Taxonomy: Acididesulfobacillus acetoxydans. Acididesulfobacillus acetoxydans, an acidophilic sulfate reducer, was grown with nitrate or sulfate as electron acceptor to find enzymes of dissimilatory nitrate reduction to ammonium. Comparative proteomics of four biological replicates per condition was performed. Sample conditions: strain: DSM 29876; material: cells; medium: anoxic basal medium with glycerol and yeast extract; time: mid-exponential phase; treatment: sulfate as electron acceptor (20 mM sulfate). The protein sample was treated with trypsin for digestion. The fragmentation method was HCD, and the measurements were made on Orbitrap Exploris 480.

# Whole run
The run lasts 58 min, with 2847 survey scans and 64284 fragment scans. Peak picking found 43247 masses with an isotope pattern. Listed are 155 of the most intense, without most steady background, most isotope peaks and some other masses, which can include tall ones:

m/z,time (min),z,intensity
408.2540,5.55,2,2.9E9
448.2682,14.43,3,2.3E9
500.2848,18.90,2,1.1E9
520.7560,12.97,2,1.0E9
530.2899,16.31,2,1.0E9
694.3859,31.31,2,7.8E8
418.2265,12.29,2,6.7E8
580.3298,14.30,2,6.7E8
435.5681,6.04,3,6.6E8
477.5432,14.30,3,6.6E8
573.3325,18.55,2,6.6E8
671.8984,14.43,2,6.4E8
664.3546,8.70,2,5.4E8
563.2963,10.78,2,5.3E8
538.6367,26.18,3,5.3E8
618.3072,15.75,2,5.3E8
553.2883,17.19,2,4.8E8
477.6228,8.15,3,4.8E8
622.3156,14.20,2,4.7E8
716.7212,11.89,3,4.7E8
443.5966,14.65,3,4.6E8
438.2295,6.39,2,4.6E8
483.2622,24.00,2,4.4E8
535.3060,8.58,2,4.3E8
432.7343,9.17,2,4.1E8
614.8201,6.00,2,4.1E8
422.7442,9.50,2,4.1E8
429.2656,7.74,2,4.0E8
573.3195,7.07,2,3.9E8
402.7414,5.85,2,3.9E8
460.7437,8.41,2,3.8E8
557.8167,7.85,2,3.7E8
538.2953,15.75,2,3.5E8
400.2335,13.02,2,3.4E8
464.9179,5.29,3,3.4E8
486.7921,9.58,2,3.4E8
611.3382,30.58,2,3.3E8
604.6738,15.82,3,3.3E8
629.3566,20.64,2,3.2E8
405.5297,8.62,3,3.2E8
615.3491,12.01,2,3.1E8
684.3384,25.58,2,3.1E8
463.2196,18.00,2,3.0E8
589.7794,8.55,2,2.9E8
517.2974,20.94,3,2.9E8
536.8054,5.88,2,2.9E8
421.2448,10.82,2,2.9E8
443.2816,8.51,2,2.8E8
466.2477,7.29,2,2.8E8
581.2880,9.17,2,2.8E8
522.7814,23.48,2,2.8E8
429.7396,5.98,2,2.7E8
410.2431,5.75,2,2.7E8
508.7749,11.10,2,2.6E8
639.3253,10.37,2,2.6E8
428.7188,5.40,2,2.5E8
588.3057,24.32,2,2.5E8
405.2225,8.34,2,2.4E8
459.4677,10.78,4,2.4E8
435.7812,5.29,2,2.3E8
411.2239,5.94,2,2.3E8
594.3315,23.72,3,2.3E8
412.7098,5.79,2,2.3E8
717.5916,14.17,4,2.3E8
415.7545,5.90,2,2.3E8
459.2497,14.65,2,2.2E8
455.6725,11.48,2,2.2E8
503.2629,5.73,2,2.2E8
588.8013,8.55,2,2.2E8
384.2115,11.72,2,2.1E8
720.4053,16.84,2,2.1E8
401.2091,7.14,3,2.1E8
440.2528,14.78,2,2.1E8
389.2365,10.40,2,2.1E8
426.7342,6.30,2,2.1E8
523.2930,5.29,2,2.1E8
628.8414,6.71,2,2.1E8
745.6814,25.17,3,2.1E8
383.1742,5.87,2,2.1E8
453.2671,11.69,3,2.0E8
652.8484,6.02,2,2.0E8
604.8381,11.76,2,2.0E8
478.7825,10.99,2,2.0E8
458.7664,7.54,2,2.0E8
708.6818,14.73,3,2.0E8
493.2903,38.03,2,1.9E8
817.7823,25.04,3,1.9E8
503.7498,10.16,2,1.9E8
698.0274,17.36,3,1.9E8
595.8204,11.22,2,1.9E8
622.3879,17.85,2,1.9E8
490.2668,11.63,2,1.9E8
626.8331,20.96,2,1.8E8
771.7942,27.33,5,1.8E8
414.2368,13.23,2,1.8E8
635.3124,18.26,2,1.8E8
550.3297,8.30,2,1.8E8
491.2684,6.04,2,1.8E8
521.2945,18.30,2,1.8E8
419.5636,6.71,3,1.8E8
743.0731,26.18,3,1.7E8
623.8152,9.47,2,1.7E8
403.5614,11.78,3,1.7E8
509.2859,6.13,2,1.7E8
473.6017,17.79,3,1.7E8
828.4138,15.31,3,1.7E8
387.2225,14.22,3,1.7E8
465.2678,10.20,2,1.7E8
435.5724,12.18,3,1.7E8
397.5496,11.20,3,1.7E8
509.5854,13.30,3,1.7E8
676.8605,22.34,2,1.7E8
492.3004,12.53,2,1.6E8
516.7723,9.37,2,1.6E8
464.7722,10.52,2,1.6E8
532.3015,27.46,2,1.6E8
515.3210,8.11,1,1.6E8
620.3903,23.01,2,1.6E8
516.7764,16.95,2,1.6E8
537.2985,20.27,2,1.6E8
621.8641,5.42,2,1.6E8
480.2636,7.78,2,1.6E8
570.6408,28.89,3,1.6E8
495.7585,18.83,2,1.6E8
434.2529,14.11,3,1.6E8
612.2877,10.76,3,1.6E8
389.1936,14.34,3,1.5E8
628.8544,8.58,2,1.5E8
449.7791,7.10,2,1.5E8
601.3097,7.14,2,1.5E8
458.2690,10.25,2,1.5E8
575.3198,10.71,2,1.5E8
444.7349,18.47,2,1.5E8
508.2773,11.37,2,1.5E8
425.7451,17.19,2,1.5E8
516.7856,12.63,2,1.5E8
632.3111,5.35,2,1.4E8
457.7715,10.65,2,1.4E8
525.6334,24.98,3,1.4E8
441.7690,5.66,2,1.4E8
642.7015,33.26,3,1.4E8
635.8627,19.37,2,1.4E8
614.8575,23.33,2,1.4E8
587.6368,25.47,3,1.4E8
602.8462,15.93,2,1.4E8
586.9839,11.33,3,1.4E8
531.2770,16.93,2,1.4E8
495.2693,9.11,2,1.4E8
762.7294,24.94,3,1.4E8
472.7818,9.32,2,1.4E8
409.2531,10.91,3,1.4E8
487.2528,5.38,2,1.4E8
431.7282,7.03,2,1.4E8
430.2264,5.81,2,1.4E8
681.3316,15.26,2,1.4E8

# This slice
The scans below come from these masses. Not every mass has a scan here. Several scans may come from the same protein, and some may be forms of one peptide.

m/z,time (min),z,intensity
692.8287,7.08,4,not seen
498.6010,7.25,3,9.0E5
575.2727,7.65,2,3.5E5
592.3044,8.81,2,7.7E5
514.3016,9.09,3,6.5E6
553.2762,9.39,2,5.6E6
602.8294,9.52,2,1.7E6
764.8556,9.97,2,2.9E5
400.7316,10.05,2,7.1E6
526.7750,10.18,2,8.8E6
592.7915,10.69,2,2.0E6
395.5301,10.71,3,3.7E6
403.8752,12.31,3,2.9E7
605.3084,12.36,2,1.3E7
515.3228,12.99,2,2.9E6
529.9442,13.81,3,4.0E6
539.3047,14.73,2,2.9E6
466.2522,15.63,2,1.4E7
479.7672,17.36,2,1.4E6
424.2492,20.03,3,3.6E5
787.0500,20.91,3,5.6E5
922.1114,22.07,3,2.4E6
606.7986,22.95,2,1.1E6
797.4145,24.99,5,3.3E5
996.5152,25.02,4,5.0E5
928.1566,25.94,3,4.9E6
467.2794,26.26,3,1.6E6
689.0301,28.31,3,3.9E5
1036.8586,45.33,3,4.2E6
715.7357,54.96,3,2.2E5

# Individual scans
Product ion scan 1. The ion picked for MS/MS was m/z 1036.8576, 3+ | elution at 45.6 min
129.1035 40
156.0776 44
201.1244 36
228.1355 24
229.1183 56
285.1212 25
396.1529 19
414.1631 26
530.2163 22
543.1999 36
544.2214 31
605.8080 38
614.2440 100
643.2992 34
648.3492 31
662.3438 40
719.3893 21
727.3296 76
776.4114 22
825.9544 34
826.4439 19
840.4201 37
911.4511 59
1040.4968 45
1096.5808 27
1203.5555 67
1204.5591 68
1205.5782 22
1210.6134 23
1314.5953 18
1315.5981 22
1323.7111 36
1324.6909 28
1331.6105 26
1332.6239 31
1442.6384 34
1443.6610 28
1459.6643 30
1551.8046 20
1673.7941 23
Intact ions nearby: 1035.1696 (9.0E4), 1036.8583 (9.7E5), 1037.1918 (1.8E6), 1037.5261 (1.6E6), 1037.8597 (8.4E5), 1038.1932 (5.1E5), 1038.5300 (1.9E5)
ID: VEADDLKPLDNLLNVQQYEALLAEEEH
Conf.: 0.99
Not ruled out: -
Source protein: Glycine cleavage system H protein (gcvH, A0A8S0VYB5)
Identified fragments: {"y_1": 156.0776, "a_2": 201.1244, "internal NL": 228.1355, "b_2": 229.1183, "y_2": 285.1212, "y_3-H2O": 396.1529, "y_3": 414.1631, "b_5": 530.2163, "y_4": 543.1999, "b_11++": 605.8080, "y_5": 614.2440, "b_6": 643.2992, "b_12++": 662.3438, "y_6": 727.3296, "y_7": 840.4201, "y_8": 911.4511, "y_9": 1040.4968, "y_10": 1203.5555, "y_10 13C": 1204.5591, "b_11": 1210.6134, "y_11-NH3": 1314.5953, "y_11-NH3 13C": 1315.5981, "y_11": 1331.6105, "y_11 13C": 1332.6239, "y_12-NH3": 1442.6384, "y_12": 1459.6643}

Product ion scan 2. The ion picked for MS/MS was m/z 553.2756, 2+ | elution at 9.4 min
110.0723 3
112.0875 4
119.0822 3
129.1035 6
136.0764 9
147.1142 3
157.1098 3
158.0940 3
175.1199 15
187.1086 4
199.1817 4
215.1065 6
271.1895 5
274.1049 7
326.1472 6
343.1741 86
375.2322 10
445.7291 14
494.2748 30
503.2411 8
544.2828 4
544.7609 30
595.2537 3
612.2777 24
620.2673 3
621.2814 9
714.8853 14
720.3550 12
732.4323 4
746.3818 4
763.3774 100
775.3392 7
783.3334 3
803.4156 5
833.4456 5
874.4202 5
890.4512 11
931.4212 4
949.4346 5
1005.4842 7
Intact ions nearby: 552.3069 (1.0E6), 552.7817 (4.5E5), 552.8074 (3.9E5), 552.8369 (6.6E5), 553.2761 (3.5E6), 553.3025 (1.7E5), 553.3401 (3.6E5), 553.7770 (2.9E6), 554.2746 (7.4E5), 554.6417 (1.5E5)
ID: RADPGDYVGR
Conf.: 0.99
Not ruled out: -
Source protein: Indole-3-glycerol phosphate synthase (trpC, A0A8S0WGQ3)
Identified fragments: {"Imm-R-NH3": 112.0875, "Imm-Y": 136.0764, "y_1-H2O": 157.1098, "y_1-NH3": 158.0940, "y_1": 175.1199, "b_3-NH3": 326.1472, "b_3": 343.1741, "y_4": 494.2748, "parent-NH3++": 544.7609, "b_6-NH3": 595.2537, "b_6": 612.2777, "y_7": 763.3774, "b_7": 775.3392, "y_9": 949.4346}

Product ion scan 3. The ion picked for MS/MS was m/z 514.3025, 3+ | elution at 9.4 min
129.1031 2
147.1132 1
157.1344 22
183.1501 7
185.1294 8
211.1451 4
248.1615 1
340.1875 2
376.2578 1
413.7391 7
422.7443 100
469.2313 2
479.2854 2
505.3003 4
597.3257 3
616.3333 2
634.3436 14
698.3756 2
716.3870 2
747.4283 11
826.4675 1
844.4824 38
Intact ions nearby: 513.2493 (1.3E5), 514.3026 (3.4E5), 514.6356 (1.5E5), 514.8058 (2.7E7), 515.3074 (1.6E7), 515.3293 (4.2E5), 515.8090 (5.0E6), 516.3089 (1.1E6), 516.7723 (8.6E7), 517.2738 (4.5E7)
ID: ALAAKAGKDKSAPQGK
Conf.: 0.60
Not ruled out: another sequence or form 0.40
Source protein: Activator of (R)-2-hydroxyglutaryl-CoA dehydratase (DEACI_1769, A0A8S0XBE0), if the peptide is right
Identified fragments: {"y_1-H2O": 129.1031, "y_1": 147.1132, "a_2": 157.1344, "b_2": 185.1294, "b_9++": 413.7391, "y_7-NH3": 698.3756, "b_9": 826.4675}
Probably co-isolated: ALPLEEKTK (2+), giving y_2 248.1615, y_3 376.2578, y_4 505.3003, y_5 634.3436, y_6 747.4283, y_7 844.4824

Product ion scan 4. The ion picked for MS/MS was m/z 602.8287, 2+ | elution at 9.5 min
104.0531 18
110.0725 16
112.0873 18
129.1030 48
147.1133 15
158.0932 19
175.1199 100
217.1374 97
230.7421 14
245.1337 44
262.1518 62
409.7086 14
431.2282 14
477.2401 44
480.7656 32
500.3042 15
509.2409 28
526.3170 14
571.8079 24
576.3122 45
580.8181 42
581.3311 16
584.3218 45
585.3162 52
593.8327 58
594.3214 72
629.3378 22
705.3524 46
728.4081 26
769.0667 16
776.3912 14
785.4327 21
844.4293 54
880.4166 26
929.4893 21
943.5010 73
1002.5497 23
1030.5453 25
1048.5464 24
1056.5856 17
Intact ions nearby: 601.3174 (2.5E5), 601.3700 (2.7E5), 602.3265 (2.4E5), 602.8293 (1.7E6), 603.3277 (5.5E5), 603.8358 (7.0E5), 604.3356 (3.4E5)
ID: MIVREVGSGTR
Conf.: 0.99
Not ruled out: -
Source protein: HTH-type transcriptional regulator CysL (DEACI_0679, A0A8S0X3E7)
Identified fragments: {"Imm-M": 104.0531, "Imm-R-NH3": 112.0873, "y_1-NH3": 158.0932, "y_1": 175.1199, "a_2": 217.1374, "b_2": 245.1337, "y_8++": 431.2282, "y_5": 477.2401, "y_9++": 480.7656, "b_4": 500.3042, "y_6": 576.3122, "parent-H2O++": 593.8327, "parent-NH3++": 594.3214, "b_5": 629.3378, "y_7": 705.3524, "b_6": 728.4081, "b_7": 785.4327, "y_8-NH3": 844.4293, "b_9": 929.4893, "y_9-NH3": 943.5010, "b_10": 1030.5453, "y_10-NH3": 1056.5856}

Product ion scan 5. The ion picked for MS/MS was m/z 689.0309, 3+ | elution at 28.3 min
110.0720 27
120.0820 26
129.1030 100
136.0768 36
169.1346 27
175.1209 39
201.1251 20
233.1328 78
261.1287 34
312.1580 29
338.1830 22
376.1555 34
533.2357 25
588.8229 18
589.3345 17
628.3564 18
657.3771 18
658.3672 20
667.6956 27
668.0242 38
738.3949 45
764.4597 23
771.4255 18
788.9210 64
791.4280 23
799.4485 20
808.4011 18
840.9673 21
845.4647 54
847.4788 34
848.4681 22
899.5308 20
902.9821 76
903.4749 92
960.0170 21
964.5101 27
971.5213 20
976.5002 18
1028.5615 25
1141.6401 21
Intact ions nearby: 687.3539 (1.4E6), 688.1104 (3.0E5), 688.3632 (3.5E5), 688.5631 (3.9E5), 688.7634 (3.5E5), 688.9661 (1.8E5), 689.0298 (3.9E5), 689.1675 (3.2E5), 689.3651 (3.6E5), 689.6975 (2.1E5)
ID: M[Oxidation]LDLTGYNLEKNVHVFR
Conf.: 0.99
Not ruled out: -
Source protein: Cyclic pyranopterin phosphate synthase (DEACI_0403, A0A8S0XAG3)
Identified fragments: {"Imm-H": 110.0720, "Imm-F": 120.0820, "Imm-Y": 136.0768, "y_1": 175.1209, "a_2": 233.1328, "b_2": 261.1287, "b_3-CH4SO": 312.1580, "b_3": 376.1555, "y_10++": 628.3564, "y_5": 657.3771, "parent-CH4SO+++": 667.6956, "parent-CH4SO+++ 13C": 668.0242, "y_12++": 738.3949, "y_6": 771.4255, "y_13++": 788.9210, "y_14++": 845.4647, "y_7": 899.5308, "y_15++": 902.9821, "y_8": 1028.5615, "y_9": 1141.6401}

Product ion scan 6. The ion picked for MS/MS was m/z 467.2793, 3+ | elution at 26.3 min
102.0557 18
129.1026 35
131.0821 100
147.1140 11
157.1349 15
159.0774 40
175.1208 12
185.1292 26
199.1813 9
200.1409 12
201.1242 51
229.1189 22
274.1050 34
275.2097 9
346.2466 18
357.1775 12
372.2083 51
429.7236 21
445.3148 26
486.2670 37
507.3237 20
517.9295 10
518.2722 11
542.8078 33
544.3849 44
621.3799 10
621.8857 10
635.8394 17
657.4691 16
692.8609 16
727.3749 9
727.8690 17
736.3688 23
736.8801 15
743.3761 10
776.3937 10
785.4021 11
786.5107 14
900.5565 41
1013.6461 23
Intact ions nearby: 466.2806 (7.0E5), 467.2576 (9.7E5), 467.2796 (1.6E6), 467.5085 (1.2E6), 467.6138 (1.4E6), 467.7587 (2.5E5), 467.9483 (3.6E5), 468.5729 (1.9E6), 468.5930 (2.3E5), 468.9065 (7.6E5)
ID: SADILNEIVVAKK
Conf.: 0.99
Not ruled out: -
Source protein: Indole-3-glycerol phosphate synthase (trpC, A0A8S0WGQ3)
Identified fragments: {"Imm-E": 102.0557, "y_1-H2O": 129.1026, "a_2": 131.0821, "y_1": 147.1140, "b_2": 159.0774, "internal AK": 200.1409, "internal DI-CO": 201.1242, "internal DI": 229.1189, "b_3": 274.1050, "y_2": 275.2097, "y_3": 346.2466, "internal LNE": 357.1775, "y_4": 445.3148, "y_9++": 507.3237, "y_5": 544.3849, "y_11++": 621.3799, "y_11++ 13C": 621.8857, "y_6": 657.4691, "y_7": 786.5107, "y_8": 900.5565, "y_9": 1013.6461}

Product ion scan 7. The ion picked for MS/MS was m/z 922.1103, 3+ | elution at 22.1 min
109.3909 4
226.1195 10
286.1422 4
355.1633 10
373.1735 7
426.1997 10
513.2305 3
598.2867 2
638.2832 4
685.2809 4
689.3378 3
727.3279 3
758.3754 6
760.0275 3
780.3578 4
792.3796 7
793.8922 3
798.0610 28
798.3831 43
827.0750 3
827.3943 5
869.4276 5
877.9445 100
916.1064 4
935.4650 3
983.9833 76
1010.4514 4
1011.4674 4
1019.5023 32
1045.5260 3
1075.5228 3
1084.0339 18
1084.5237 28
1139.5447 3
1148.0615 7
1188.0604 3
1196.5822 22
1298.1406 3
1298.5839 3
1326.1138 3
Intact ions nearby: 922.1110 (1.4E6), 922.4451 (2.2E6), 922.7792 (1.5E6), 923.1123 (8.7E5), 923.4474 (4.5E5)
ID: IGDSPQEAPDPAAGRQEWGLGSQAGNR
Conf.: 0.99
Not ruled out: -
Source protein: Amylopullulanase (DEACI_0811, A0A8S0X6R7)
Identified fragments: {"internal PQ": 226.1195, "b_3": 286.1422, "b_4-H2O": 355.1633, "b_4": 373.1735, "internal PQEA": 426.1997, "b_6": 598.2867, "internal PQEAPD": 638.2832, "y_7": 689.3378, "b_7": 727.3279, "y_14++": 758.3754, "b_8-H2O": 780.3578, "y_15++": 793.8922, "y_17-NH3++": 869.4276, "y_17++": 877.9445, "parent-H2O+++": 916.1064, "y_18++": 935.4650, "y_19++": 983.9833, "b_10": 1010.4514, "y_20++": 1019.5023, "y_10": 1045.5260, "y_21-NH3++": 1075.5228, "y_21++": 1084.0339, "y_22-NH3++": 1139.5447, "y_22++": 1148.0615, "y_23-NH3++": 1188.0604, "y_23++": 1196.5822, "y_26++": 1326.1138}

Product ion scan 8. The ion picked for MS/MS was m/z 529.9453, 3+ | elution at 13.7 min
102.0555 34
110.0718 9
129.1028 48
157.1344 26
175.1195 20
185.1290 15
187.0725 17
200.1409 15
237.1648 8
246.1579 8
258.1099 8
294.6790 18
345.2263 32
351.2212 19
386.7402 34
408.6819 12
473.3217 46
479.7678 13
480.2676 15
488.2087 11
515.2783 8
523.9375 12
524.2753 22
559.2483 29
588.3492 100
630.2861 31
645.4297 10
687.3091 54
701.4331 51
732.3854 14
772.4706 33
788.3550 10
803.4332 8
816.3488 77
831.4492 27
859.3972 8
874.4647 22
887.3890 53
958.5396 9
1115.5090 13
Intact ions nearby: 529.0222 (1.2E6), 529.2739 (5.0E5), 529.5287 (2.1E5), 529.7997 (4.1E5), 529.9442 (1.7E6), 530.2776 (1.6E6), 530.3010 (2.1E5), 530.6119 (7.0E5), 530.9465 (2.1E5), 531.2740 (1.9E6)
ID: TRDDAAGEALDKVAR
Conf.: 0.99
Not ruled out: -
Source protein: tRNA N6-adenosine threonylcarbamoyltransferase (tsaD, A0A8S0W2J0)
Identified fragments: {"Imm-E": 102.0555, "internal AL-CO": 157.1344, "y_1": 175.1195, "internal AL": 185.1290, "internal DA": 187.0725, "y_4++": 237.1648, "y_2": 246.1579, "internal DAA": 258.1099, "y_5++": 294.6790, "y_3": 345.2263, "y_6++": 351.2212, "y_7++": 386.7402, "b_8++": 408.6819, "y_4": 473.3217, "y_9++": 479.7678, "b_4": 488.2087, "parent-H2O+++": 523.9375, "parent-NH3+++": 524.2753, "b_5": 559.2483, "y_5": 588.3492, "b_6": 630.2861, "b_7": 687.3091, "y_6": 701.4331, "y_7": 772.4706, "a_8": 788.3550, "b_8": 816.3488, "a_9": 859.3972, "b_9": 887.3890, "y_9": 958.5396, "b_11": 1115.5090}

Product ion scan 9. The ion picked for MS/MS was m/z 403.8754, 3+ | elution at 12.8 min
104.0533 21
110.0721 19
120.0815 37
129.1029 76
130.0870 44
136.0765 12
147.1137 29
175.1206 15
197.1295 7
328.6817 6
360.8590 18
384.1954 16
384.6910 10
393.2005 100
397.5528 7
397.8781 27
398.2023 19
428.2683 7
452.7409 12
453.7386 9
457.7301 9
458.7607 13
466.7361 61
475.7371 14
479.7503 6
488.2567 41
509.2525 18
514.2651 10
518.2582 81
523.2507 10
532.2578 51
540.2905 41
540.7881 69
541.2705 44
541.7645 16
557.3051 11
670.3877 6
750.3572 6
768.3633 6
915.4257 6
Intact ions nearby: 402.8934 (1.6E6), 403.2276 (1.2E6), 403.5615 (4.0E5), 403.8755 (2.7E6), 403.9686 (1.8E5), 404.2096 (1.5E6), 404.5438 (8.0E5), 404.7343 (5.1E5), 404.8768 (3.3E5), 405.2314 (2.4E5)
ID: ELRDRDFMK
Conf.: 0.99
Not ruled out: -
Source protein: Large ribosomal subunit protein uL14 (rplN, A0A8S0WWB0)
Identified fragments: {"Imm-M": 104.0533, "Imm-F": 120.0815, "y_1-H2O": 129.1029, "y_1-NH3": 130.0870, "y_1": 147.1137, "y_8+++": 360.8590, "b_6-H2O++": 384.1954, "b_6-NH3++": 384.6910, "b_6++": 393.2005, "parent-NH3+++": 398.2023, "b_7-H2O++": 457.7301, "b_7++": 466.7361, "y_7-NH3++": 475.7371, "b_4": 514.2651, "b_8-H2O++": 523.2507, "b_8++": 532.2578, "y_8++": 540.7881, "b_6-NH3": 768.3633}

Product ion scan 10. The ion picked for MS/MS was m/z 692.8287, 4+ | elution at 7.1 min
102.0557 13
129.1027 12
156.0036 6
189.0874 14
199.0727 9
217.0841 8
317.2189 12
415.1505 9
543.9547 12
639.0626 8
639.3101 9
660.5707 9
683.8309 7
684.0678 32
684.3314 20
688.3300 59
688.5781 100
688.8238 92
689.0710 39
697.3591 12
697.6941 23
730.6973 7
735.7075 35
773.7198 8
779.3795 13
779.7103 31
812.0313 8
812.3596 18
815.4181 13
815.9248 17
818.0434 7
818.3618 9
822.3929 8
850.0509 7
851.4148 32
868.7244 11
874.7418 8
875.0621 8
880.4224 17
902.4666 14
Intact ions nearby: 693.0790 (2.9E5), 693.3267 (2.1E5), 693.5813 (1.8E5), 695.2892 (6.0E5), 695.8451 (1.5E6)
ID: ESSEMDGTKSSPAGTRETAGSRNDLGK
Conf.: 0.90
Not ruled out: -
Source protein: UPF0251 protein DEACI_1024 (DEACI_1024, A0A8S0WWQ1)
Identified fragments: {"a_1": 102.0557, "y_1-H2O": 129.1027, "a_2": 189.0874, "b_2-H2O": 199.0727, "b_2": 217.0841, "y_3": 317.2189, "b_4-H2O": 415.1505, "y_16+++": 543.9547, "y_26++++": 660.5707, "parent-H2O++++": 688.3300, "parent-NH3++++": 688.5781, "parent-NH3++++ 13C": 688.8238, "parent-NH3++++ 13C2": 689.0710, "y_21+++": 697.3591, "y_21+++ 13C": 697.6941, "y_22+++": 735.7075, "y_23+++": 779.3795, "y_23+++ 13C": 779.7103, "y_16++": 815.4181, "y_16++ 13C": 815.9248, "b_24+++": 818.0434, "y_24+++": 822.3929, "y_25+++": 851.4148, "b_26+++": 874.7418, "y_26+++": 880.4224, "y_18++": 902.4666}

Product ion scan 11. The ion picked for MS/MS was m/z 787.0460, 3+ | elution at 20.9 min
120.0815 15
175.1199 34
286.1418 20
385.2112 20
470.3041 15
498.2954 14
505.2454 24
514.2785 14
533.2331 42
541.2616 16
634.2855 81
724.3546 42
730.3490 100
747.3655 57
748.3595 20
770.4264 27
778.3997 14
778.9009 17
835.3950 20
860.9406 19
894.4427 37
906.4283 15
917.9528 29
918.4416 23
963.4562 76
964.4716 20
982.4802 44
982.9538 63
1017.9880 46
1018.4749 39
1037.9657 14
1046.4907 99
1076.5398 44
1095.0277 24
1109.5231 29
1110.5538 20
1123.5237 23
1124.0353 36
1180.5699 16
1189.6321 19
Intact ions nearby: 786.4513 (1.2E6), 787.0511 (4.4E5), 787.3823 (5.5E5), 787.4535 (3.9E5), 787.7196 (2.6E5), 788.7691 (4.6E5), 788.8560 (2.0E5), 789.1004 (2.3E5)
ID: LGPGAEDRPGTQAGGTFLTGGEDR
Conf.: 0.90
Not ruled out: -
Source protein: ATP-dependent DNA helicase PcrA (DEACI_2843, A0A8S0W4G3)
Identified fragments: {"Imm-F": 120.0815, "y_1": 175.1199, "y_5": 533.2331, "y_6": 634.2855, "b_16-H2O++": 724.3546, "y_7-NH3": 730.3490, "y_7": 747.3655, "b_8-H2O": 778.3997, "y_8": 894.4427, "y_18++": 917.9528, "y_19++": 982.4802, "y_20++": 1017.9880, "y_21-NH3++": 1037.9657, "y_21++": 1046.4907, "y_22++": 1095.0277, "y_11": 1109.5231, "y_23++": 1123.5237, "y_23++ 13C": 1124.0353, "y_12": 1180.5699}
Probably co-isolated: VGEVILGATSEQGGTR (2+), giving b_3 286.1418, b_4 385.2112, b_5 498.2954, y_8 835.3950, y_9 906.4283, y_10 963.4562, y_11 1076.5398, y_12 1189.6321

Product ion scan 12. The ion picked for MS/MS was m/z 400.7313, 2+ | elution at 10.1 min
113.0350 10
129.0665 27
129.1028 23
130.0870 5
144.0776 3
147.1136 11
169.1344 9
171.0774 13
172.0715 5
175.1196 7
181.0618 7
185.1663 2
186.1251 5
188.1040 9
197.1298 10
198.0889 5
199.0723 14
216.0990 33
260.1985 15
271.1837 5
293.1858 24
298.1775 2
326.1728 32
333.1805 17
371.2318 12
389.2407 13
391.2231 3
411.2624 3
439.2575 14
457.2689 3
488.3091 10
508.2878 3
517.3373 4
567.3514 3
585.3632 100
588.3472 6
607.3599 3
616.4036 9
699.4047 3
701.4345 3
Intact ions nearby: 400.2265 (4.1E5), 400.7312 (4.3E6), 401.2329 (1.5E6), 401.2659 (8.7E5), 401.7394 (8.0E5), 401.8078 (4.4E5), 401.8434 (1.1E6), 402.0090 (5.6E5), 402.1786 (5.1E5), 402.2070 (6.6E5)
ID: TNPVELK
Conf.: 0.99
Not ruled out: -
Source protein: Glycine cleavage system H protein (gcvH, A0A8S0VYB5)
Identified fragments: {"y_1-H2O": 129.1028, "y_1-NH3": 130.0870, "y_1": 147.1136, "internal PV-CO": 169.1344, "a_2": 188.1040, "internal PV": 197.1298, "b_2-H2O": 198.0889, "b_2-NH3": 199.0723, "b_2": 216.0990, "y_2": 260.1985, "y_5++": 293.1858, "internal PVE": 326.1728, "y_3-H2O": 371.2318, "y_3": 389.2407, "internal PVEL": 439.2575, "y_4": 488.3091, "y_5-H2O": 567.3514, "y_5": 585.3632, "y_6": 699.4047}

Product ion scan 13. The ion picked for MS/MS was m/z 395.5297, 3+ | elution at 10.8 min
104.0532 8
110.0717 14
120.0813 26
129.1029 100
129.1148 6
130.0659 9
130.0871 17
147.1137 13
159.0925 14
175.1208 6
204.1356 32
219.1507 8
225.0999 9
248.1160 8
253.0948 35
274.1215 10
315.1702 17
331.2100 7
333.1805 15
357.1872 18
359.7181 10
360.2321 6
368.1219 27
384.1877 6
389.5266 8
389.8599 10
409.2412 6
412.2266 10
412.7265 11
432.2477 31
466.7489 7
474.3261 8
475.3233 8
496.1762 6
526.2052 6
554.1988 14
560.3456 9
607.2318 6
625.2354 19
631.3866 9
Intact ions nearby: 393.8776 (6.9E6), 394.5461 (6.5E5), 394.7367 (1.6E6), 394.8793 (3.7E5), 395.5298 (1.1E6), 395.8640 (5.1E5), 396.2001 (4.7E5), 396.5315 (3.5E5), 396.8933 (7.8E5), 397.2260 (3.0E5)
ID: DHDWAKVEGK
Conf.: 0.99
Not ruled out: -
Source protein: Glycine cleavage system H protein (gcvH, A0A8S0VYB5)
Identified fragments: {"Imm-H": 110.0717, "y_1-H2O": 129.1029, "y_1-NH3": 130.0871, "y_1": 147.1137, "Imm-W": 159.0925, "y_2": 204.1356, "a_2": 225.0999, "b_2": 253.0948, "y_3-H2O": 315.1702, "y_3": 333.1805, "y_9+++": 357.1872, "b_3": 368.1219, "parent-H2O+++": 389.5266, "parent-H2O+++ 13C": 389.8599, "y_4": 432.2477, "y_8++": 466.7489, "a_4": 526.2052, "b_4": 554.1988, "y_5": 560.3456, "b_5-H2O": 607.2318, "b_5": 625.2354, "y_6": 631.3866}

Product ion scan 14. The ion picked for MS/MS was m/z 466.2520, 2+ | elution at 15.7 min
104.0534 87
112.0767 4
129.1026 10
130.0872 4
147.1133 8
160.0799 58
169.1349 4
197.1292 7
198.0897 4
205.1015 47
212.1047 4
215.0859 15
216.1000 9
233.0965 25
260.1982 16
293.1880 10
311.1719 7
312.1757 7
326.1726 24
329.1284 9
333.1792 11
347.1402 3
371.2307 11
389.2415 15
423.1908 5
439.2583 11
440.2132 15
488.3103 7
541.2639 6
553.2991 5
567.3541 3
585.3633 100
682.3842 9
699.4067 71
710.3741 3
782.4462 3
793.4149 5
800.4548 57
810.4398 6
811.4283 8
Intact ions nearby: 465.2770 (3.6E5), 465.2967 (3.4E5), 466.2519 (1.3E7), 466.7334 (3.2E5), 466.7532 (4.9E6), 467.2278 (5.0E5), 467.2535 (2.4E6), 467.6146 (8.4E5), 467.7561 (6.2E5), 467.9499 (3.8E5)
Relative to scan 12, the neutral mass is about 131.04 Da heavier. The peaks in common include that scan's y_1, y_2, y_3, y_4, y_5, y_5++ and y_6. Moved by the same mass: that scan's b_2 to 347.1402 (b_3 here).
ID: MTNPVELK
Conf.: 0.99
Not ruled out: -
Source protein: Glycine cleavage system H protein (gcvH, A0A8S0VYB5)
Identified fragments: {"Imm-M": 104.0534, "y_1-H2O": 129.1026, "y_1-NH3": 130.0872, "y_1": 147.1133, "internal PV-CO": 169.1349, "internal PV": 197.1292, "internal TN-H2O": 198.0897, "a_2": 205.1015, "internal NP": 212.1047, "b_2-H2O": 215.0859, "internal TN": 216.1000, "b_2": 233.0965, "y_2": 260.1982, "y_5++": 293.1880, "internal NPV": 311.1719, "internal PVE": 326.1726, "b_3-H2O": 329.1284, "b_3": 347.1402, "y_3-H2O": 371.2307, "y_3": 389.2415, "internal PVEL": 439.2583, "internal NPVE": 440.2132, "y_4": 488.3103, "y_5-H2O": 567.3541, "y_5": 585.3633, "y_6-NH3": 682.3842, "y_6": 699.4067, "y_7-H2O": 782.4462, "y_7": 800.4548}

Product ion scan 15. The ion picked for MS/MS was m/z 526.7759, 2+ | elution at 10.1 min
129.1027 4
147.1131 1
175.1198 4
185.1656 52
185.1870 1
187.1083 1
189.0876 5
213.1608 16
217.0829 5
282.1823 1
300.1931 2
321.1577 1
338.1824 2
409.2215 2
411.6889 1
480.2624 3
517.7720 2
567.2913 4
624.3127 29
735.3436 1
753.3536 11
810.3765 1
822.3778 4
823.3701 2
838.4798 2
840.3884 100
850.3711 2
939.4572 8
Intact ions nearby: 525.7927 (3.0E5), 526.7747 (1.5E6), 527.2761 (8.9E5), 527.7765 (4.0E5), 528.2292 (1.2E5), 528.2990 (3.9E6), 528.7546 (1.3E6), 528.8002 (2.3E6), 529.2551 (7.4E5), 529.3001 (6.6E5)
ID: LVSEGSAAYR
Conf.: 0.99
Not ruled out: -
Source protein: Indole-3-glycerol phosphate synthase (trpC, A0A8S0WGQ3)
Identified fragments: {"y_1": 175.1198, "a_2": 185.1656, "internal VS": 187.1083, "internal SE-CO": 189.0876, "b_2": 213.1608, "internal SE": 217.0829, "b_3-H2O": 282.1823, "b_3": 300.1931, "y_2-NH3": 321.1577, "y_2": 338.1824, "y_3": 409.2215, "y_8-H2O++": 411.6889, "y_4": 480.2624, "parent-H2O++": 517.7720, "y_5": 567.2913, "y_6": 624.3127, "y_7-H2O": 735.3436, "y_7": 753.3536, "y_8-H2O": 822.3778, "y_8": 840.3884, "y_9": 939.4572}

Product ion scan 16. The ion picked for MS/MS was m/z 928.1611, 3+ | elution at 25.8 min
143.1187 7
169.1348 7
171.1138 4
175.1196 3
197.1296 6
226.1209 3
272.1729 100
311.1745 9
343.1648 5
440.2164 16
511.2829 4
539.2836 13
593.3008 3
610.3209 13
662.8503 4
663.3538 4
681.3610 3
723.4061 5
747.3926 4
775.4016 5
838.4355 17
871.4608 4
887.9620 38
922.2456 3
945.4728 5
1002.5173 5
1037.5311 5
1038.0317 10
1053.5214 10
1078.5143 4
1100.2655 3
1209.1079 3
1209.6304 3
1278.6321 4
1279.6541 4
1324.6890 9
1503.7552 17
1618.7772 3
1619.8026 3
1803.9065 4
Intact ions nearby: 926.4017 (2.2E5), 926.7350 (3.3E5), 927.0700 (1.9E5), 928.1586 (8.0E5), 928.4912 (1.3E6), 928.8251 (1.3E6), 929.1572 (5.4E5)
ID: AVPVNEVALDPGAGPAPQADLDAKVDPR
Conf.: 0.90
Not ruled out: -
Source protein: UPF0251 protein DEACI_1024 (DEACI_1024, A0A8S0WWQ1)
Identified fragments: {"a_2": 143.1187, "internal VP-CO": 169.1348, "b_2": 171.1138, "y_1": 175.1196, "internal VP": 197.1296, "internal PQ": 226.1209, "y_2": 272.1729, "internal PVN": 311.1745, "internal VNE": 343.1648, "internal PVNE": 440.2164, "internal PVNEV": 539.2836, "b_6-NH3": 593.3008, "b_6": 610.3209, "y_12++": 662.8503, "y_12++ 13C": 663.3538, "y_15++": 775.4016, "y_18++": 887.9620, "y_19++": 945.4728, "y_21++": 1037.5311, "y_21++ 13C": 1038.0317, "y_11-H2O": 1209.6304, "y_12": 1324.6890}

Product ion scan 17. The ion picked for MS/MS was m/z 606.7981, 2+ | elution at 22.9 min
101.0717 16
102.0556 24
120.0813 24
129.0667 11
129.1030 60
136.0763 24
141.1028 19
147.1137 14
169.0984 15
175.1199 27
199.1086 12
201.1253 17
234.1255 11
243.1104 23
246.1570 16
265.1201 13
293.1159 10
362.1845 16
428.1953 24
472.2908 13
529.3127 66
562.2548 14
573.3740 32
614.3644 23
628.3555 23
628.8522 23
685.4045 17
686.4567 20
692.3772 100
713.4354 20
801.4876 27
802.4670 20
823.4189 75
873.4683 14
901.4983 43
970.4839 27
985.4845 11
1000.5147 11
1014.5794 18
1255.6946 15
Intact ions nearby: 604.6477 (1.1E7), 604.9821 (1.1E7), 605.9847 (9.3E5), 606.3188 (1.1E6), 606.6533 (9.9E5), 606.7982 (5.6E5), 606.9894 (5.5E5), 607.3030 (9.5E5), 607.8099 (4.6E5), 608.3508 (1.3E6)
ID: GANFMYGPTVR
Conf.: 0.99
Not ruled out: -
Source protein: Activator of (R)-2-hydroxyglutaryl-CoA dehydratase (DEACI_1769, A0A8S0XBE0)
Identified fragments: {"a_2": 101.0717, "Imm-F": 120.0813, "b_2": 129.0667, "Imm-Y": 136.0763, "y_1": 175.1199, "internal PT": 199.1086, "internal TV": 201.1253, "b_3": 243.1104, "y_4": 472.2908, "y_5": 529.3127, "y_6": 692.3772, "y_7": 823.4189, "y_8": 970.4839}
Probably co-isolated: APYTEPEEVDIANKIK (3+), giving y_1 147.1137, b_2 169.0984, b_5 562.2548, y_5 573.3740, y_6 686.4567, y_7 801.4876, y_11 1255.6946

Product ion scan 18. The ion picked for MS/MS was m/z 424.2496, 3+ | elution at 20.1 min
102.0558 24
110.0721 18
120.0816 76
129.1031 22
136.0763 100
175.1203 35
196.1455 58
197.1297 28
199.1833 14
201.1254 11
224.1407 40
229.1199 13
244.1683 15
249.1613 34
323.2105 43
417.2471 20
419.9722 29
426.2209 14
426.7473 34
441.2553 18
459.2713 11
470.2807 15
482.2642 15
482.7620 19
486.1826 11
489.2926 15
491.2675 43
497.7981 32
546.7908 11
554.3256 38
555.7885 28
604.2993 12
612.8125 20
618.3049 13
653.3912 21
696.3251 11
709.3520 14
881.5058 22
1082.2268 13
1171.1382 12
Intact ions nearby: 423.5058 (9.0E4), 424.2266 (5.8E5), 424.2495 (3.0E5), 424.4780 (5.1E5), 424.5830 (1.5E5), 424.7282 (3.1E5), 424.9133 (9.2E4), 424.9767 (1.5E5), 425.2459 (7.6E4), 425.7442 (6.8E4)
ID: YLIDLVHNRK
Conf.: 0.90
Not ruled out: -
Source protein: HTH-type transcriptional regulator CysL (DEACI_0679, A0A8S0X3E7)
Identified fragments: {"Imm-H": 110.0721, "y_1-H2O": 129.1031, "Imm-Y": 136.0763, "a_2": 249.1613, "y_7++": 441.2553, "y_8++": 497.7981, "y_4": 554.3256, "y_5": 653.3912, "y_7": 881.5058}

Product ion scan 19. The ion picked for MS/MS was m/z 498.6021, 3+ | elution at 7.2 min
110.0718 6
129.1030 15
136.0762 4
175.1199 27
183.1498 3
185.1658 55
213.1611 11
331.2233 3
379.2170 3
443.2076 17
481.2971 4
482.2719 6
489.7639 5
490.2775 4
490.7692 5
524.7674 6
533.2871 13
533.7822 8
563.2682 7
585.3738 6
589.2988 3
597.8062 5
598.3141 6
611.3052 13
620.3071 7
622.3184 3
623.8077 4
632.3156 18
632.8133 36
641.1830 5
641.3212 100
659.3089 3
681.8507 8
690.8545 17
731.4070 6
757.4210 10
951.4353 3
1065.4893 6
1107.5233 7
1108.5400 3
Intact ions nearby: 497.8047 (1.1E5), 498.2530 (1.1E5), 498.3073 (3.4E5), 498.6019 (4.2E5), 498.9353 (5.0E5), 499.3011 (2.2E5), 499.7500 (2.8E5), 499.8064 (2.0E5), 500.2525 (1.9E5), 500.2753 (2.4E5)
ID: LVSEGSAAYRERR
Conf.: 0.99
Not ruled out: -
Source protein: Indole-3-glycerol phosphate synthase (trpC, A0A8S0WGQ3)
Identified fragments: {"Imm-Y": 136.0762, "y_1": 175.1199, "a_2": 185.1658, "b_2": 213.1611, "y_2": 331.2233, "y_9-NH3++": 524.7674, "y_9++": 533.2871, "y_10-NH3++": 589.2988, "y_10++": 597.8062, "y_11-H2O++": 632.3156, "y_11-NH3++": 632.8133, "y_11++": 641.3212, "y_12-H2O++": 681.8507, "y_12++": 690.8545}

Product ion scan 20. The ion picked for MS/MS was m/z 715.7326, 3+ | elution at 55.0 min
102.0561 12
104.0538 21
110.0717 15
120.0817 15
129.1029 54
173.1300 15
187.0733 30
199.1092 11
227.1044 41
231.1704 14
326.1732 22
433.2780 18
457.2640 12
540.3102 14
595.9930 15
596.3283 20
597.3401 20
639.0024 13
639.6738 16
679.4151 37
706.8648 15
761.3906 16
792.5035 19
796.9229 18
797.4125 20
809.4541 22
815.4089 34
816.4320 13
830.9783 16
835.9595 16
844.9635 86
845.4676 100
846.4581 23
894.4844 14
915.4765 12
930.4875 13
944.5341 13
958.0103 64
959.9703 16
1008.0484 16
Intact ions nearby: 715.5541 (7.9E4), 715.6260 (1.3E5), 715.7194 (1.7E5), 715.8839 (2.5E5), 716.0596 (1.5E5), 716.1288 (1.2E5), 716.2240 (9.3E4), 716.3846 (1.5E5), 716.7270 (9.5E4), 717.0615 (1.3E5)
ID: ELRDRDFMKIISLAPEVI
Conf.: 0.60
Not ruled out: another sequence or form 0.40
Source protein: Large ribosomal subunit protein uL14 (rplN, A0A8S0WWB0), if the peptide is right
Identified fragments: {"a_1": 102.0561, "Imm-M": 104.0538, "Imm-F": 120.0817, "y_2": 231.1704, "internal PEV": 326.1732, "y_4": 457.2640, "b_14-H2O++": 835.9595, "b_14++": 844.9635, "b_14++ 13C": 845.4676, "b_16++": 958.0103}

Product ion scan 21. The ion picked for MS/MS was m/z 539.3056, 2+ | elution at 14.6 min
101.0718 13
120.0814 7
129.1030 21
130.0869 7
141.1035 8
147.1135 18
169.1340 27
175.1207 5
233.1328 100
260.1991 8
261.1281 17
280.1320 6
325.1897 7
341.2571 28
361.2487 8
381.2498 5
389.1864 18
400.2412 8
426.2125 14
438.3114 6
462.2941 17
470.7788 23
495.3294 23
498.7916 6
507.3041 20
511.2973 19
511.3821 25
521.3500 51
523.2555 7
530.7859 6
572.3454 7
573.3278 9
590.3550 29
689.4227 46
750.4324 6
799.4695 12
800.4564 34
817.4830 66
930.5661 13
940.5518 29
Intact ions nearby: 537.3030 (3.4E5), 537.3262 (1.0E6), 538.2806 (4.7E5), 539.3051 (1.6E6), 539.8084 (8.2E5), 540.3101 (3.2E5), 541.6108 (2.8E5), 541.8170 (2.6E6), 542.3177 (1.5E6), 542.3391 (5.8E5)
ID: M[Oxidation]IQVQTTLK
Conf.: 0.99
Not ruled out: -
Source protein: Large ribosomal subunit protein uL14 (rplN, A0A8S0WWB0)
Identified fragments: {"Imm-Q": 101.0718, "y_1-H2O": 129.1030, "y_1-NH3": 130.0869, "y_1": 147.1135, "a_2": 233.1328, "y_2": 260.1991, "b_2": 261.1281, "b_3-CH4SO": 325.1897, "y_3": 361.2487, "b_3": 389.1864, "y_7-H2O++": 400.2412, "y_4": 462.2941, "parent-CH4SO++": 507.3041, "y_5-H2O": 572.3454, "y_5-NH3": 573.3278, "y_5": 590.3550, "y_6": 689.4227, "y_7-H2O": 799.4695, "y_7-NH3": 800.4564, "y_7": 817.4830, "y_8": 930.5661}

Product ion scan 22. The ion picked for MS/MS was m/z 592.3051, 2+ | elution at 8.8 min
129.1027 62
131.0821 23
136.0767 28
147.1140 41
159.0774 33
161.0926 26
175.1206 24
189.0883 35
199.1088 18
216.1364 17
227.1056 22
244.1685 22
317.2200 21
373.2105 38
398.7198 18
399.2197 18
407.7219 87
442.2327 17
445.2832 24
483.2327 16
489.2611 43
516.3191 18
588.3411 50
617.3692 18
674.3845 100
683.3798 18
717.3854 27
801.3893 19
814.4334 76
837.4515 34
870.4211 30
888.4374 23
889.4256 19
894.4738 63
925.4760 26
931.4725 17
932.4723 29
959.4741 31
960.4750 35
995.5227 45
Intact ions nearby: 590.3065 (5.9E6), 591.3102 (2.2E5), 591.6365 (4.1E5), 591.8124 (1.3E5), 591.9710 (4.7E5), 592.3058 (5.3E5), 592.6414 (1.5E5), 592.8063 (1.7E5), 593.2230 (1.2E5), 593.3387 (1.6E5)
ID: TSTGYGTAGAAVK
Conf.: 0.99
Not ruled out: -
Source protein: Deoxyribose-phosphate aldolase (deoC, A0A8S0WXD7)
Identified fragments: {"y_1-H2O": 129.1027, "Imm-Y": 136.0767, "y_1": 147.1140, "a_2": 161.0926, "b_2": 189.0883, "y_3": 317.2200, "y_5": 445.2832, "y_11-H2O++": 489.2611, "y_6": 516.3191, "y_7": 617.3692, "y_8": 674.3845, "y_9": 837.4515, "y_10": 894.4738, "y_11": 995.5227}
Probably co-isolated: EMLRAEASAPESKPEK (3+), giving y_3 373.2105, y_5 588.3411, y_6 717.3854, y_7 814.4334, b_9 959.4741

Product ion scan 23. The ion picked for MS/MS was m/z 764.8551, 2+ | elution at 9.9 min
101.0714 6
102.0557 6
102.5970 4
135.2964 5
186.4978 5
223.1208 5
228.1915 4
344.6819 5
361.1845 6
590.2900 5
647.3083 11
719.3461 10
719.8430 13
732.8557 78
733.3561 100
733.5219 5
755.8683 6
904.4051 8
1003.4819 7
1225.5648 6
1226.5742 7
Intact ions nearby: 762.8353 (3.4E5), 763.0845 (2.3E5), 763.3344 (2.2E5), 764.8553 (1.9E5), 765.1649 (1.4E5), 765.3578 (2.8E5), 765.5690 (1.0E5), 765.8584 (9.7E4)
ID: M[Oxidation]RPFANGQGSYER
Conf.: 0.60
Not ruled out: another sequence or form 0.40
Source protein: Cyclic pyranopterin phosphate synthase (DEACI_0403, A0A8S0XAG3), if the peptide is right
Identified fragments: {"Imm-Q": 101.0714, "Imm-E": 102.0557, "parent-CH4SO++": 732.8557, "b_6": 733.3561, "b_11": 1225.5648, "b_11 13C": 1226.5742}

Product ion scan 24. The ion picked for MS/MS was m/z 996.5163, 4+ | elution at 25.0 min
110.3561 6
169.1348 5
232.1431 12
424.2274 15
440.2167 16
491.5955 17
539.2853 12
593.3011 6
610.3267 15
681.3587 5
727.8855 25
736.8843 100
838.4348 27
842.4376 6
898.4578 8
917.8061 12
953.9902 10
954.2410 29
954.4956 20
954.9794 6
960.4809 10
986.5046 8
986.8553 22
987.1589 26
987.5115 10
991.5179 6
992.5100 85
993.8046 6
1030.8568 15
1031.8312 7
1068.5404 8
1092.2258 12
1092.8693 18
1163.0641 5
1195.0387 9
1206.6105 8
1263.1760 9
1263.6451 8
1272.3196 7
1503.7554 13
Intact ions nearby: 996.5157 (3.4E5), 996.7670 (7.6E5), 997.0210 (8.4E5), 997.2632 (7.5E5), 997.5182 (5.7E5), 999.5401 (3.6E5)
ID: AVPVNEVALDPGAGPAPQADLDAKVDPRTVGDSGVRTDGR
Conf.: 0.90
Not ruled out: -
Source protein: UPF0251 protein DEACI_1024 (DEACI_1024, A0A8S0WWQ1)
Identified fragments: {"y_2": 232.1431, "y_8++": 424.2274, "internal PVNE": 440.2167, "y_14+++": 491.5955, "internal PVNEV": 539.2853, "b_6-NH3": 593.3011, "b_6": 610.3267, "y_14-H2O++": 727.8855, "y_14++": 736.8843, "y_24+++": 842.4376, "y_38++++": 953.9902, "y_38++++ 13C": 954.2410, "y_38++++ 13C2": 954.4956, "b_10-NH3": 991.5179, "y_30+++": 992.5100, "y_31+++": 1030.8568, "y_33+++": 1092.2258}

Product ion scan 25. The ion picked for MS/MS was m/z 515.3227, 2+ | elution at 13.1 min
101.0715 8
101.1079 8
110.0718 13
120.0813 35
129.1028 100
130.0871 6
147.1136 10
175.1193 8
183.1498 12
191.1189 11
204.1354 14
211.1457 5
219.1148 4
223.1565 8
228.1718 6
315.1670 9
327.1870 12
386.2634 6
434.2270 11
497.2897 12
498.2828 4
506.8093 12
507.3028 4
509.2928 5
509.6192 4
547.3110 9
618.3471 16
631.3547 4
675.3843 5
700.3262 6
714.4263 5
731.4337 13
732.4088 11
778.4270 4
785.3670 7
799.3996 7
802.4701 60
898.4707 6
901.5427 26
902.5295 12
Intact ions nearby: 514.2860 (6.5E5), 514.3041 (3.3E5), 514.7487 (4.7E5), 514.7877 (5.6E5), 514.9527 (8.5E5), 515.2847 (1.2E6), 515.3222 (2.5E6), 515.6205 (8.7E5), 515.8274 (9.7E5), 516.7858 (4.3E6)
ID: KVALALTEGK
Conf.: 0.99
Not ruled out: -
Source protein: UPF0251 protein DEACI_1024 (DEACI_1024, A0A8S0WWQ1)
Identified fragments: {"a_1": 101.1079, "y_1-H2O": 129.1028, "y_1-NH3": 130.0871, "y_1": 147.1136, "y_2": 204.1354, "b_2-NH3": 211.1457, "b_2": 228.1718, "y_3-H2O": 315.1670, "y_4": 434.2270, "parent-NH3++": 506.8093, "y_5": 547.3110, "y_6": 618.3471, "y_7": 731.4337, "y_8": 802.4701, "y_9": 901.5427}

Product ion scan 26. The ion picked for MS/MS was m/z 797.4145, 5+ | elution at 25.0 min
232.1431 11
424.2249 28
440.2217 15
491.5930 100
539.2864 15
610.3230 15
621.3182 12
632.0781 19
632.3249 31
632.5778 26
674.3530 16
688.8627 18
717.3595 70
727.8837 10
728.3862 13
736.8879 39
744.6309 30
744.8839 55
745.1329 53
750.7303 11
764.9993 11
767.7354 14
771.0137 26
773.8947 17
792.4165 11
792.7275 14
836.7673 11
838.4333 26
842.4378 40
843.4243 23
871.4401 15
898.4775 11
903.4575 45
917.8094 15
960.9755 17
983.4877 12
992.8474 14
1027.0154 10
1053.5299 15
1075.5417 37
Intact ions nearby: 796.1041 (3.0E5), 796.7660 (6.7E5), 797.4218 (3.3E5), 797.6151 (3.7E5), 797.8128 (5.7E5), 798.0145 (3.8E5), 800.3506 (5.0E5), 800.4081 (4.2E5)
The same neutral mass as scan 24, at another charge and at about the same time. The peaks in common include scan 24's b_6, y_2, y_8++, y_14++, y_14+++ and y_24+++.
ID: AVPVNEVALDPGAGPAPQADLDAKVDPRTVGDSGVRTDGR
Conf.: 0.60
Not ruled out: another sequence or form 0.40
Source protein: UPF0251 protein DEACI_1024 (DEACI_1024, A0A8S0WWQ1), if the peptide is right
Identified fragments: {"y_2": 232.1431, "y_8++": 424.2249, "y_14+++": 491.5930, "internal PVNEV": 539.2864, "b_6": 610.3230, "y_14-H2O++": 727.8837, "y_14-H2O++ 13C": 728.3862, "y_14++": 736.8879, "y_24+++": 842.4378}

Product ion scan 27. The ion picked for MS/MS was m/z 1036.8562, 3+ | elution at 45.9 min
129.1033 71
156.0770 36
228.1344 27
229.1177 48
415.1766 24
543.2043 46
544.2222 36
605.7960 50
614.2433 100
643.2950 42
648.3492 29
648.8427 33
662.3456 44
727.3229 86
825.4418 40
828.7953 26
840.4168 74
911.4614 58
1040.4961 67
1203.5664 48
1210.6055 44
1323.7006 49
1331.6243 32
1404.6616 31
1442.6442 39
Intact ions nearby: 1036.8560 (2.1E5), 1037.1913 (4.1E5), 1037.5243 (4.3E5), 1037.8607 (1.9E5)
The same precursor as scan 1 and at about the same time. Recurring here: scan 1's y_4, y_5, y_6, y_7, y_8, y_9, y_10 and y_11.
ID: VEADDLKPLDNLLNVQQYEALLAEEEH
Conf.: 0.99
Not ruled out: -
Source protein: Glycine cleavage system H protein (gcvH, A0A8S0VYB5)
Identified fragments: {"y_1": 156.0770, "internal NL": 228.1344, "b_2": 229.1177, "b_4": 415.1766, "y_4": 543.2043, "b_11++": 605.7960, "y_5": 614.2433, "b_6": 643.2950, "b_12++": 662.3456, "y_6": 727.3229, "b_15++": 825.4418, "y_7": 840.4168, "y_8": 911.4614, "y_9": 1040.4961, "y_10": 1203.5664, "b_11": 1210.6055, "b_12": 1323.7006, "y_11": 1331.6243, "y_12-NH3": 1442.6442}

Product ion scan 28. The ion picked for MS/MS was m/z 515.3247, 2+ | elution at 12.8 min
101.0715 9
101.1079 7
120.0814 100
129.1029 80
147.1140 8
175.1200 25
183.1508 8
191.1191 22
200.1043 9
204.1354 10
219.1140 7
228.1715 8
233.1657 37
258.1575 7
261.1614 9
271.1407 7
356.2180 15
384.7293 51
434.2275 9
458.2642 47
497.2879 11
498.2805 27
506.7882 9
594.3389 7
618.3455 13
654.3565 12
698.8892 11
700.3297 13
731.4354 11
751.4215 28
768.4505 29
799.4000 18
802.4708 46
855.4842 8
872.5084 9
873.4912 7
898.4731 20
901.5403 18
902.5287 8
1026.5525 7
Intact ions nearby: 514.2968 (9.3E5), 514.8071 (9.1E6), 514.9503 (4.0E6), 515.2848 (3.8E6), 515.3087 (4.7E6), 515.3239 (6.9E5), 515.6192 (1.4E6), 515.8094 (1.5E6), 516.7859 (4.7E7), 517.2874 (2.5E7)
The same precursor as scan 25 and at about the same time. Shared peaks include scan 25's b_2, y_1, y_2, y_4, y_6, y_7, y_8 and y_9.
ID: KVALALTEGK
Conf.: 0.99
Not ruled out: -
Source protein: UPF0251 protein DEACI_1024 (DEACI_1024, A0A8S0WWQ1)
Identified fragments: {"a_1": 101.1079, "y_1-H2O": 129.1029, "y_1": 147.1140, "y_2": 204.1354, "b_2": 228.1715, "b_5-H2O++": 233.1657, "y_4": 434.2275, "y_6": 618.3455, "y_7": 731.4354, "y_8": 802.4708, "y_9": 901.5403}

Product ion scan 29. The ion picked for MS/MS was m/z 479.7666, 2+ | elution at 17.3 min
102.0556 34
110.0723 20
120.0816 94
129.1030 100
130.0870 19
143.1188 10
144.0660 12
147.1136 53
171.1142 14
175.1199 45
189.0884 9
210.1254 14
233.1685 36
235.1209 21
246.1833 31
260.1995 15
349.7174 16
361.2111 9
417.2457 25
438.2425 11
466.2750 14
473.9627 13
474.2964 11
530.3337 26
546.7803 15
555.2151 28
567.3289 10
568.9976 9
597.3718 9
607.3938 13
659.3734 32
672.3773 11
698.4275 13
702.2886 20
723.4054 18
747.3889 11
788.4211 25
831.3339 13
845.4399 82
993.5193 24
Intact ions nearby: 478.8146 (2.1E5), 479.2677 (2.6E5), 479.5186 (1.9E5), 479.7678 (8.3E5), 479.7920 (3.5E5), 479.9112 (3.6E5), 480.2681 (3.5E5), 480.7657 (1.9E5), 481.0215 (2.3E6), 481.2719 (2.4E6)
ID: LGEEIIER
Conf.: 0.99
Not ruled out: -
Source protein: Cyclic pyranopterin phosphate synthase (DEACI_0403, A0A8S0XAG3)
Identified fragments: {"Imm-E": 102.0556, "a_2": 143.1188, "b_2": 171.1142, "y_1": 175.1199, "y_3": 417.2457, "y_4": 530.3337, "y_5": 659.3734, "y_6": 788.4211, "y_7": 845.4399}

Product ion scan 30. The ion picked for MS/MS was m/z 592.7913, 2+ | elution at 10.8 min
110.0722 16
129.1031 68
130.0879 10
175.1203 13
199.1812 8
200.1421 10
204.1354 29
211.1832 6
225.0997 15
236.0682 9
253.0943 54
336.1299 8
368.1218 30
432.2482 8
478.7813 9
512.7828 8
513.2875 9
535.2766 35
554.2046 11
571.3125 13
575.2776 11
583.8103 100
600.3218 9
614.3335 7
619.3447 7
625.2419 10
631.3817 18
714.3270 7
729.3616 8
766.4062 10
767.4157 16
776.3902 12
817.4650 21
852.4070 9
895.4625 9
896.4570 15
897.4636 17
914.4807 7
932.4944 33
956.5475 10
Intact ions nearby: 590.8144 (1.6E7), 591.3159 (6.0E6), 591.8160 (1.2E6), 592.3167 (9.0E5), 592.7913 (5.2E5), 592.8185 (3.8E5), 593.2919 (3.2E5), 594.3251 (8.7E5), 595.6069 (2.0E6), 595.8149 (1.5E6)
Same neutral mass as scan 13, at another charge and at about the same time. Shared peaks include that scan's b_2, b_3, b_4, b_5, y_2, y_4 and y_6.
ID: DHDWAKVEGK
Conf.: 0.99
Not ruled out: -
Source protein: Glycine cleavage system H protein (gcvH, A0A8S0VYB5)
Identified fragments: {"Imm-H": 110.0722, "y_1-H2O": 129.1031, "y_1-NH3": 130.0879, "internal AK": 200.1421, "y_2": 204.1354, "a_2": 225.0997, "b_2": 253.0943, "b_3": 368.1218, "y_4": 432.2482, "y_9++": 535.2766, "b_4": 554.2046, "b_5": 625.2419, "y_6": 631.3817, "y_7": 817.4650, "b_7": 852.4070, "y_8-H2O": 914.4807, "y_8": 932.4944}

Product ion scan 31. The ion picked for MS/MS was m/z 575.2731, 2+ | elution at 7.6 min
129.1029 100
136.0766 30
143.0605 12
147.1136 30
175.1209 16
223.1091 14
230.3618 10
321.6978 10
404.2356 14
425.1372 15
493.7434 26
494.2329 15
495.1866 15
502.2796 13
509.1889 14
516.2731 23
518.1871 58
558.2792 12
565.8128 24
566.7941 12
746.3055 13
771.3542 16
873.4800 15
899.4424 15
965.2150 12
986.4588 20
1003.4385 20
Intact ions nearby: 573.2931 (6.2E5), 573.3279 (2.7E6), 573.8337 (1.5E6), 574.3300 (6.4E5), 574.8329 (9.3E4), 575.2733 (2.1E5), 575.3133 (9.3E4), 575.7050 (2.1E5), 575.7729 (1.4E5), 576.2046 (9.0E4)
ID: YSKDHDWAK
Conf.: 0.99
Not ruled out: -
Source protein: Glycine cleavage system H protein (gcvH, A0A8S0VYB5)
Identified fragments: {"y_1-H2O": 129.1029, "Imm-Y": 136.0766, "y_1": 147.1136, "a_2": 223.1091, "y_3": 404.2356, "y_8++": 493.7434, "b_4": 494.2329, "b_6": 746.3055, "y_6": 771.3542, "y_7": 899.4424, "y_8": 986.4588, "b_8": 1003.4385}

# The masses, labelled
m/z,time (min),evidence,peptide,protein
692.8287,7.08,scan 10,ESSEMDGTKSSPAGTRETAGSRNDLGK,UPF0251 protein DEACI_1024 (A0A8S0WWQ1)
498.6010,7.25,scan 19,LVSEGSAAYRERR,trpC
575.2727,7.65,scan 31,YSKDHDWAK,gcvH
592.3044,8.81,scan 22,TSTGYGTAGAAVK,deoC
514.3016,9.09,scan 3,ALAAKAGKDKSAPQGK (uncertain),"Activator of (R)-2-hydroxyglutaryl-CoA dehydratase (A0A8S0XBE0), if the peptide is right"
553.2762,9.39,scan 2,RADPGDYVGR,trpC
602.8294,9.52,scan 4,MIVREVGSGTR,HTH-type transcriptional regulator CysL (A0A8S0X3E7)
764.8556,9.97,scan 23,M[Oxidation]RPFANGQGSYER (uncertain),"Cyclic pyranopterin phosphate synthase (A0A8S0XAG3), if the peptide is right"
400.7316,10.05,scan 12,TNPVELK,gcvH
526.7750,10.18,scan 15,LVSEGSAAYR,trpC
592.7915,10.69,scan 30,DHDWAKVEGK,gcvH
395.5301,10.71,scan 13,DHDWAKVEGK,gcvH
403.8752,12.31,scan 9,ELRDRDFMK,rplN
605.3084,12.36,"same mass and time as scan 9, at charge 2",ELRDRDFMK,rplN
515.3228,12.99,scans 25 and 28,KVALALTEGK,UPF0251 protein DEACI_1024 (A0A8S0WWQ1)
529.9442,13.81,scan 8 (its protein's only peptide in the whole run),TRDDAAGEALDKVAR,tsaD (rests on one peptide)
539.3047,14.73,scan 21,M[Oxidation]IQVQTTLK,rplN
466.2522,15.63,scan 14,MTNPVELK,gcvH
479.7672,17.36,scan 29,LGEEIIER,Cyclic pyranopterin phosphate synthase (A0A8S0XAG3)
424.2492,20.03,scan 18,YLIDLVHNRK,HTH-type transcriptional regulator CysL (A0A8S0X3E7)
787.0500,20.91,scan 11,LGPGAEDRPGTQAGGTFLTGGEDR,ATP-dependent DNA helicase PcrA (A0A8S0W4G3)
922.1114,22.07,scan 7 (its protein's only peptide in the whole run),IGDSPQEAPDPAAGRQEWGLGSQAGNR,Amylopullulanase (A0A8S0X6R7) (rests on one peptide)
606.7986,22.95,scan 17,GANFMYGPTVR,Activator of (R)-2-hydroxyglutaryl-CoA dehydratase (A0A8S0XBE0)
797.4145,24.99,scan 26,AVPVNEVALDPGAGPAPQADLDAKVDPRTVGDSGVRTDGR (uncertain),"UPF0251 protein DEACI_1024 (A0A8S0WWQ1), if the peptide is right"
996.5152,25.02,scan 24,AVPVNEVALDPGAGPAPQADLDAKVDPRTVGDSGVRTDGR,UPF0251 protein DEACI_1024 (A0A8S0WWQ1)
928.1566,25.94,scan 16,AVPVNEVALDPGAGPAPQADLDAKVDPR,UPF0251 protein DEACI_1024 (A0A8S0WWQ1)
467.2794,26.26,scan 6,SADILNEIVVAKK,trpC
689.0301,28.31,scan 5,M[Oxidation]LDLTGYNLEKNVHVFR,Cyclic pyranopterin phosphate synthase (A0A8S0XAG3)
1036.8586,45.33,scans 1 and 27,VEADDLKPLDNLLNVQQYEALLAEEEH,gcvH
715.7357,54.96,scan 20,ELRDRDFMKIISLAPEVI (uncertain),"rplN, if the peptide is right"

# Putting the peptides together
- Scans 1, 12, 13, 14, 27, 30 and 31: 5 peptides of Glycine cleavage system H protein (gcvH, A0A8S0VYB5). These scans cover residues 1-21 and 103-129 of its 129 residues.
- Scans 2, 6, 15 and 19: 4 peptides of Indole-3-glycerol phosphate synthase (trpC, A0A8S0WGQ3). These scans cover residues 2-14 and 246-268 of its 268 residues.
- Scans 4 and 18: 2 peptides of HTH-type transcriptional regulator CysL (DEACI_0679, A0A8S0X3E7). These scans cover residues 192-202 and 288-297 of its 318 residues.
- Scans 5 and 29: 2 peptides of Cyclic pyranopterin phosphate synthase (DEACI_0403, A0A8S0XAG3). These scans cover residues 1-17 and 327-334 of its 476 residues. Scan 23 may belong here too.
- Scans 9 and 21: 2 peptides of Large ribosomal subunit protein uL14 (rplN, A0A8S0WWB0). These scans cover residues 1-9 and 105-113 of its 122 residues. Scan 20 may belong here too.
- Scans 10, 16, 24, 25 and 28: 4 peptides of UPF0251 protein DEACI_1024 (DEACI_1024, A0A8S0WWQ1). These scans cover residues 76-85, 127-166 and 177-203 of its 204 residues. Scan 26 may belong here too.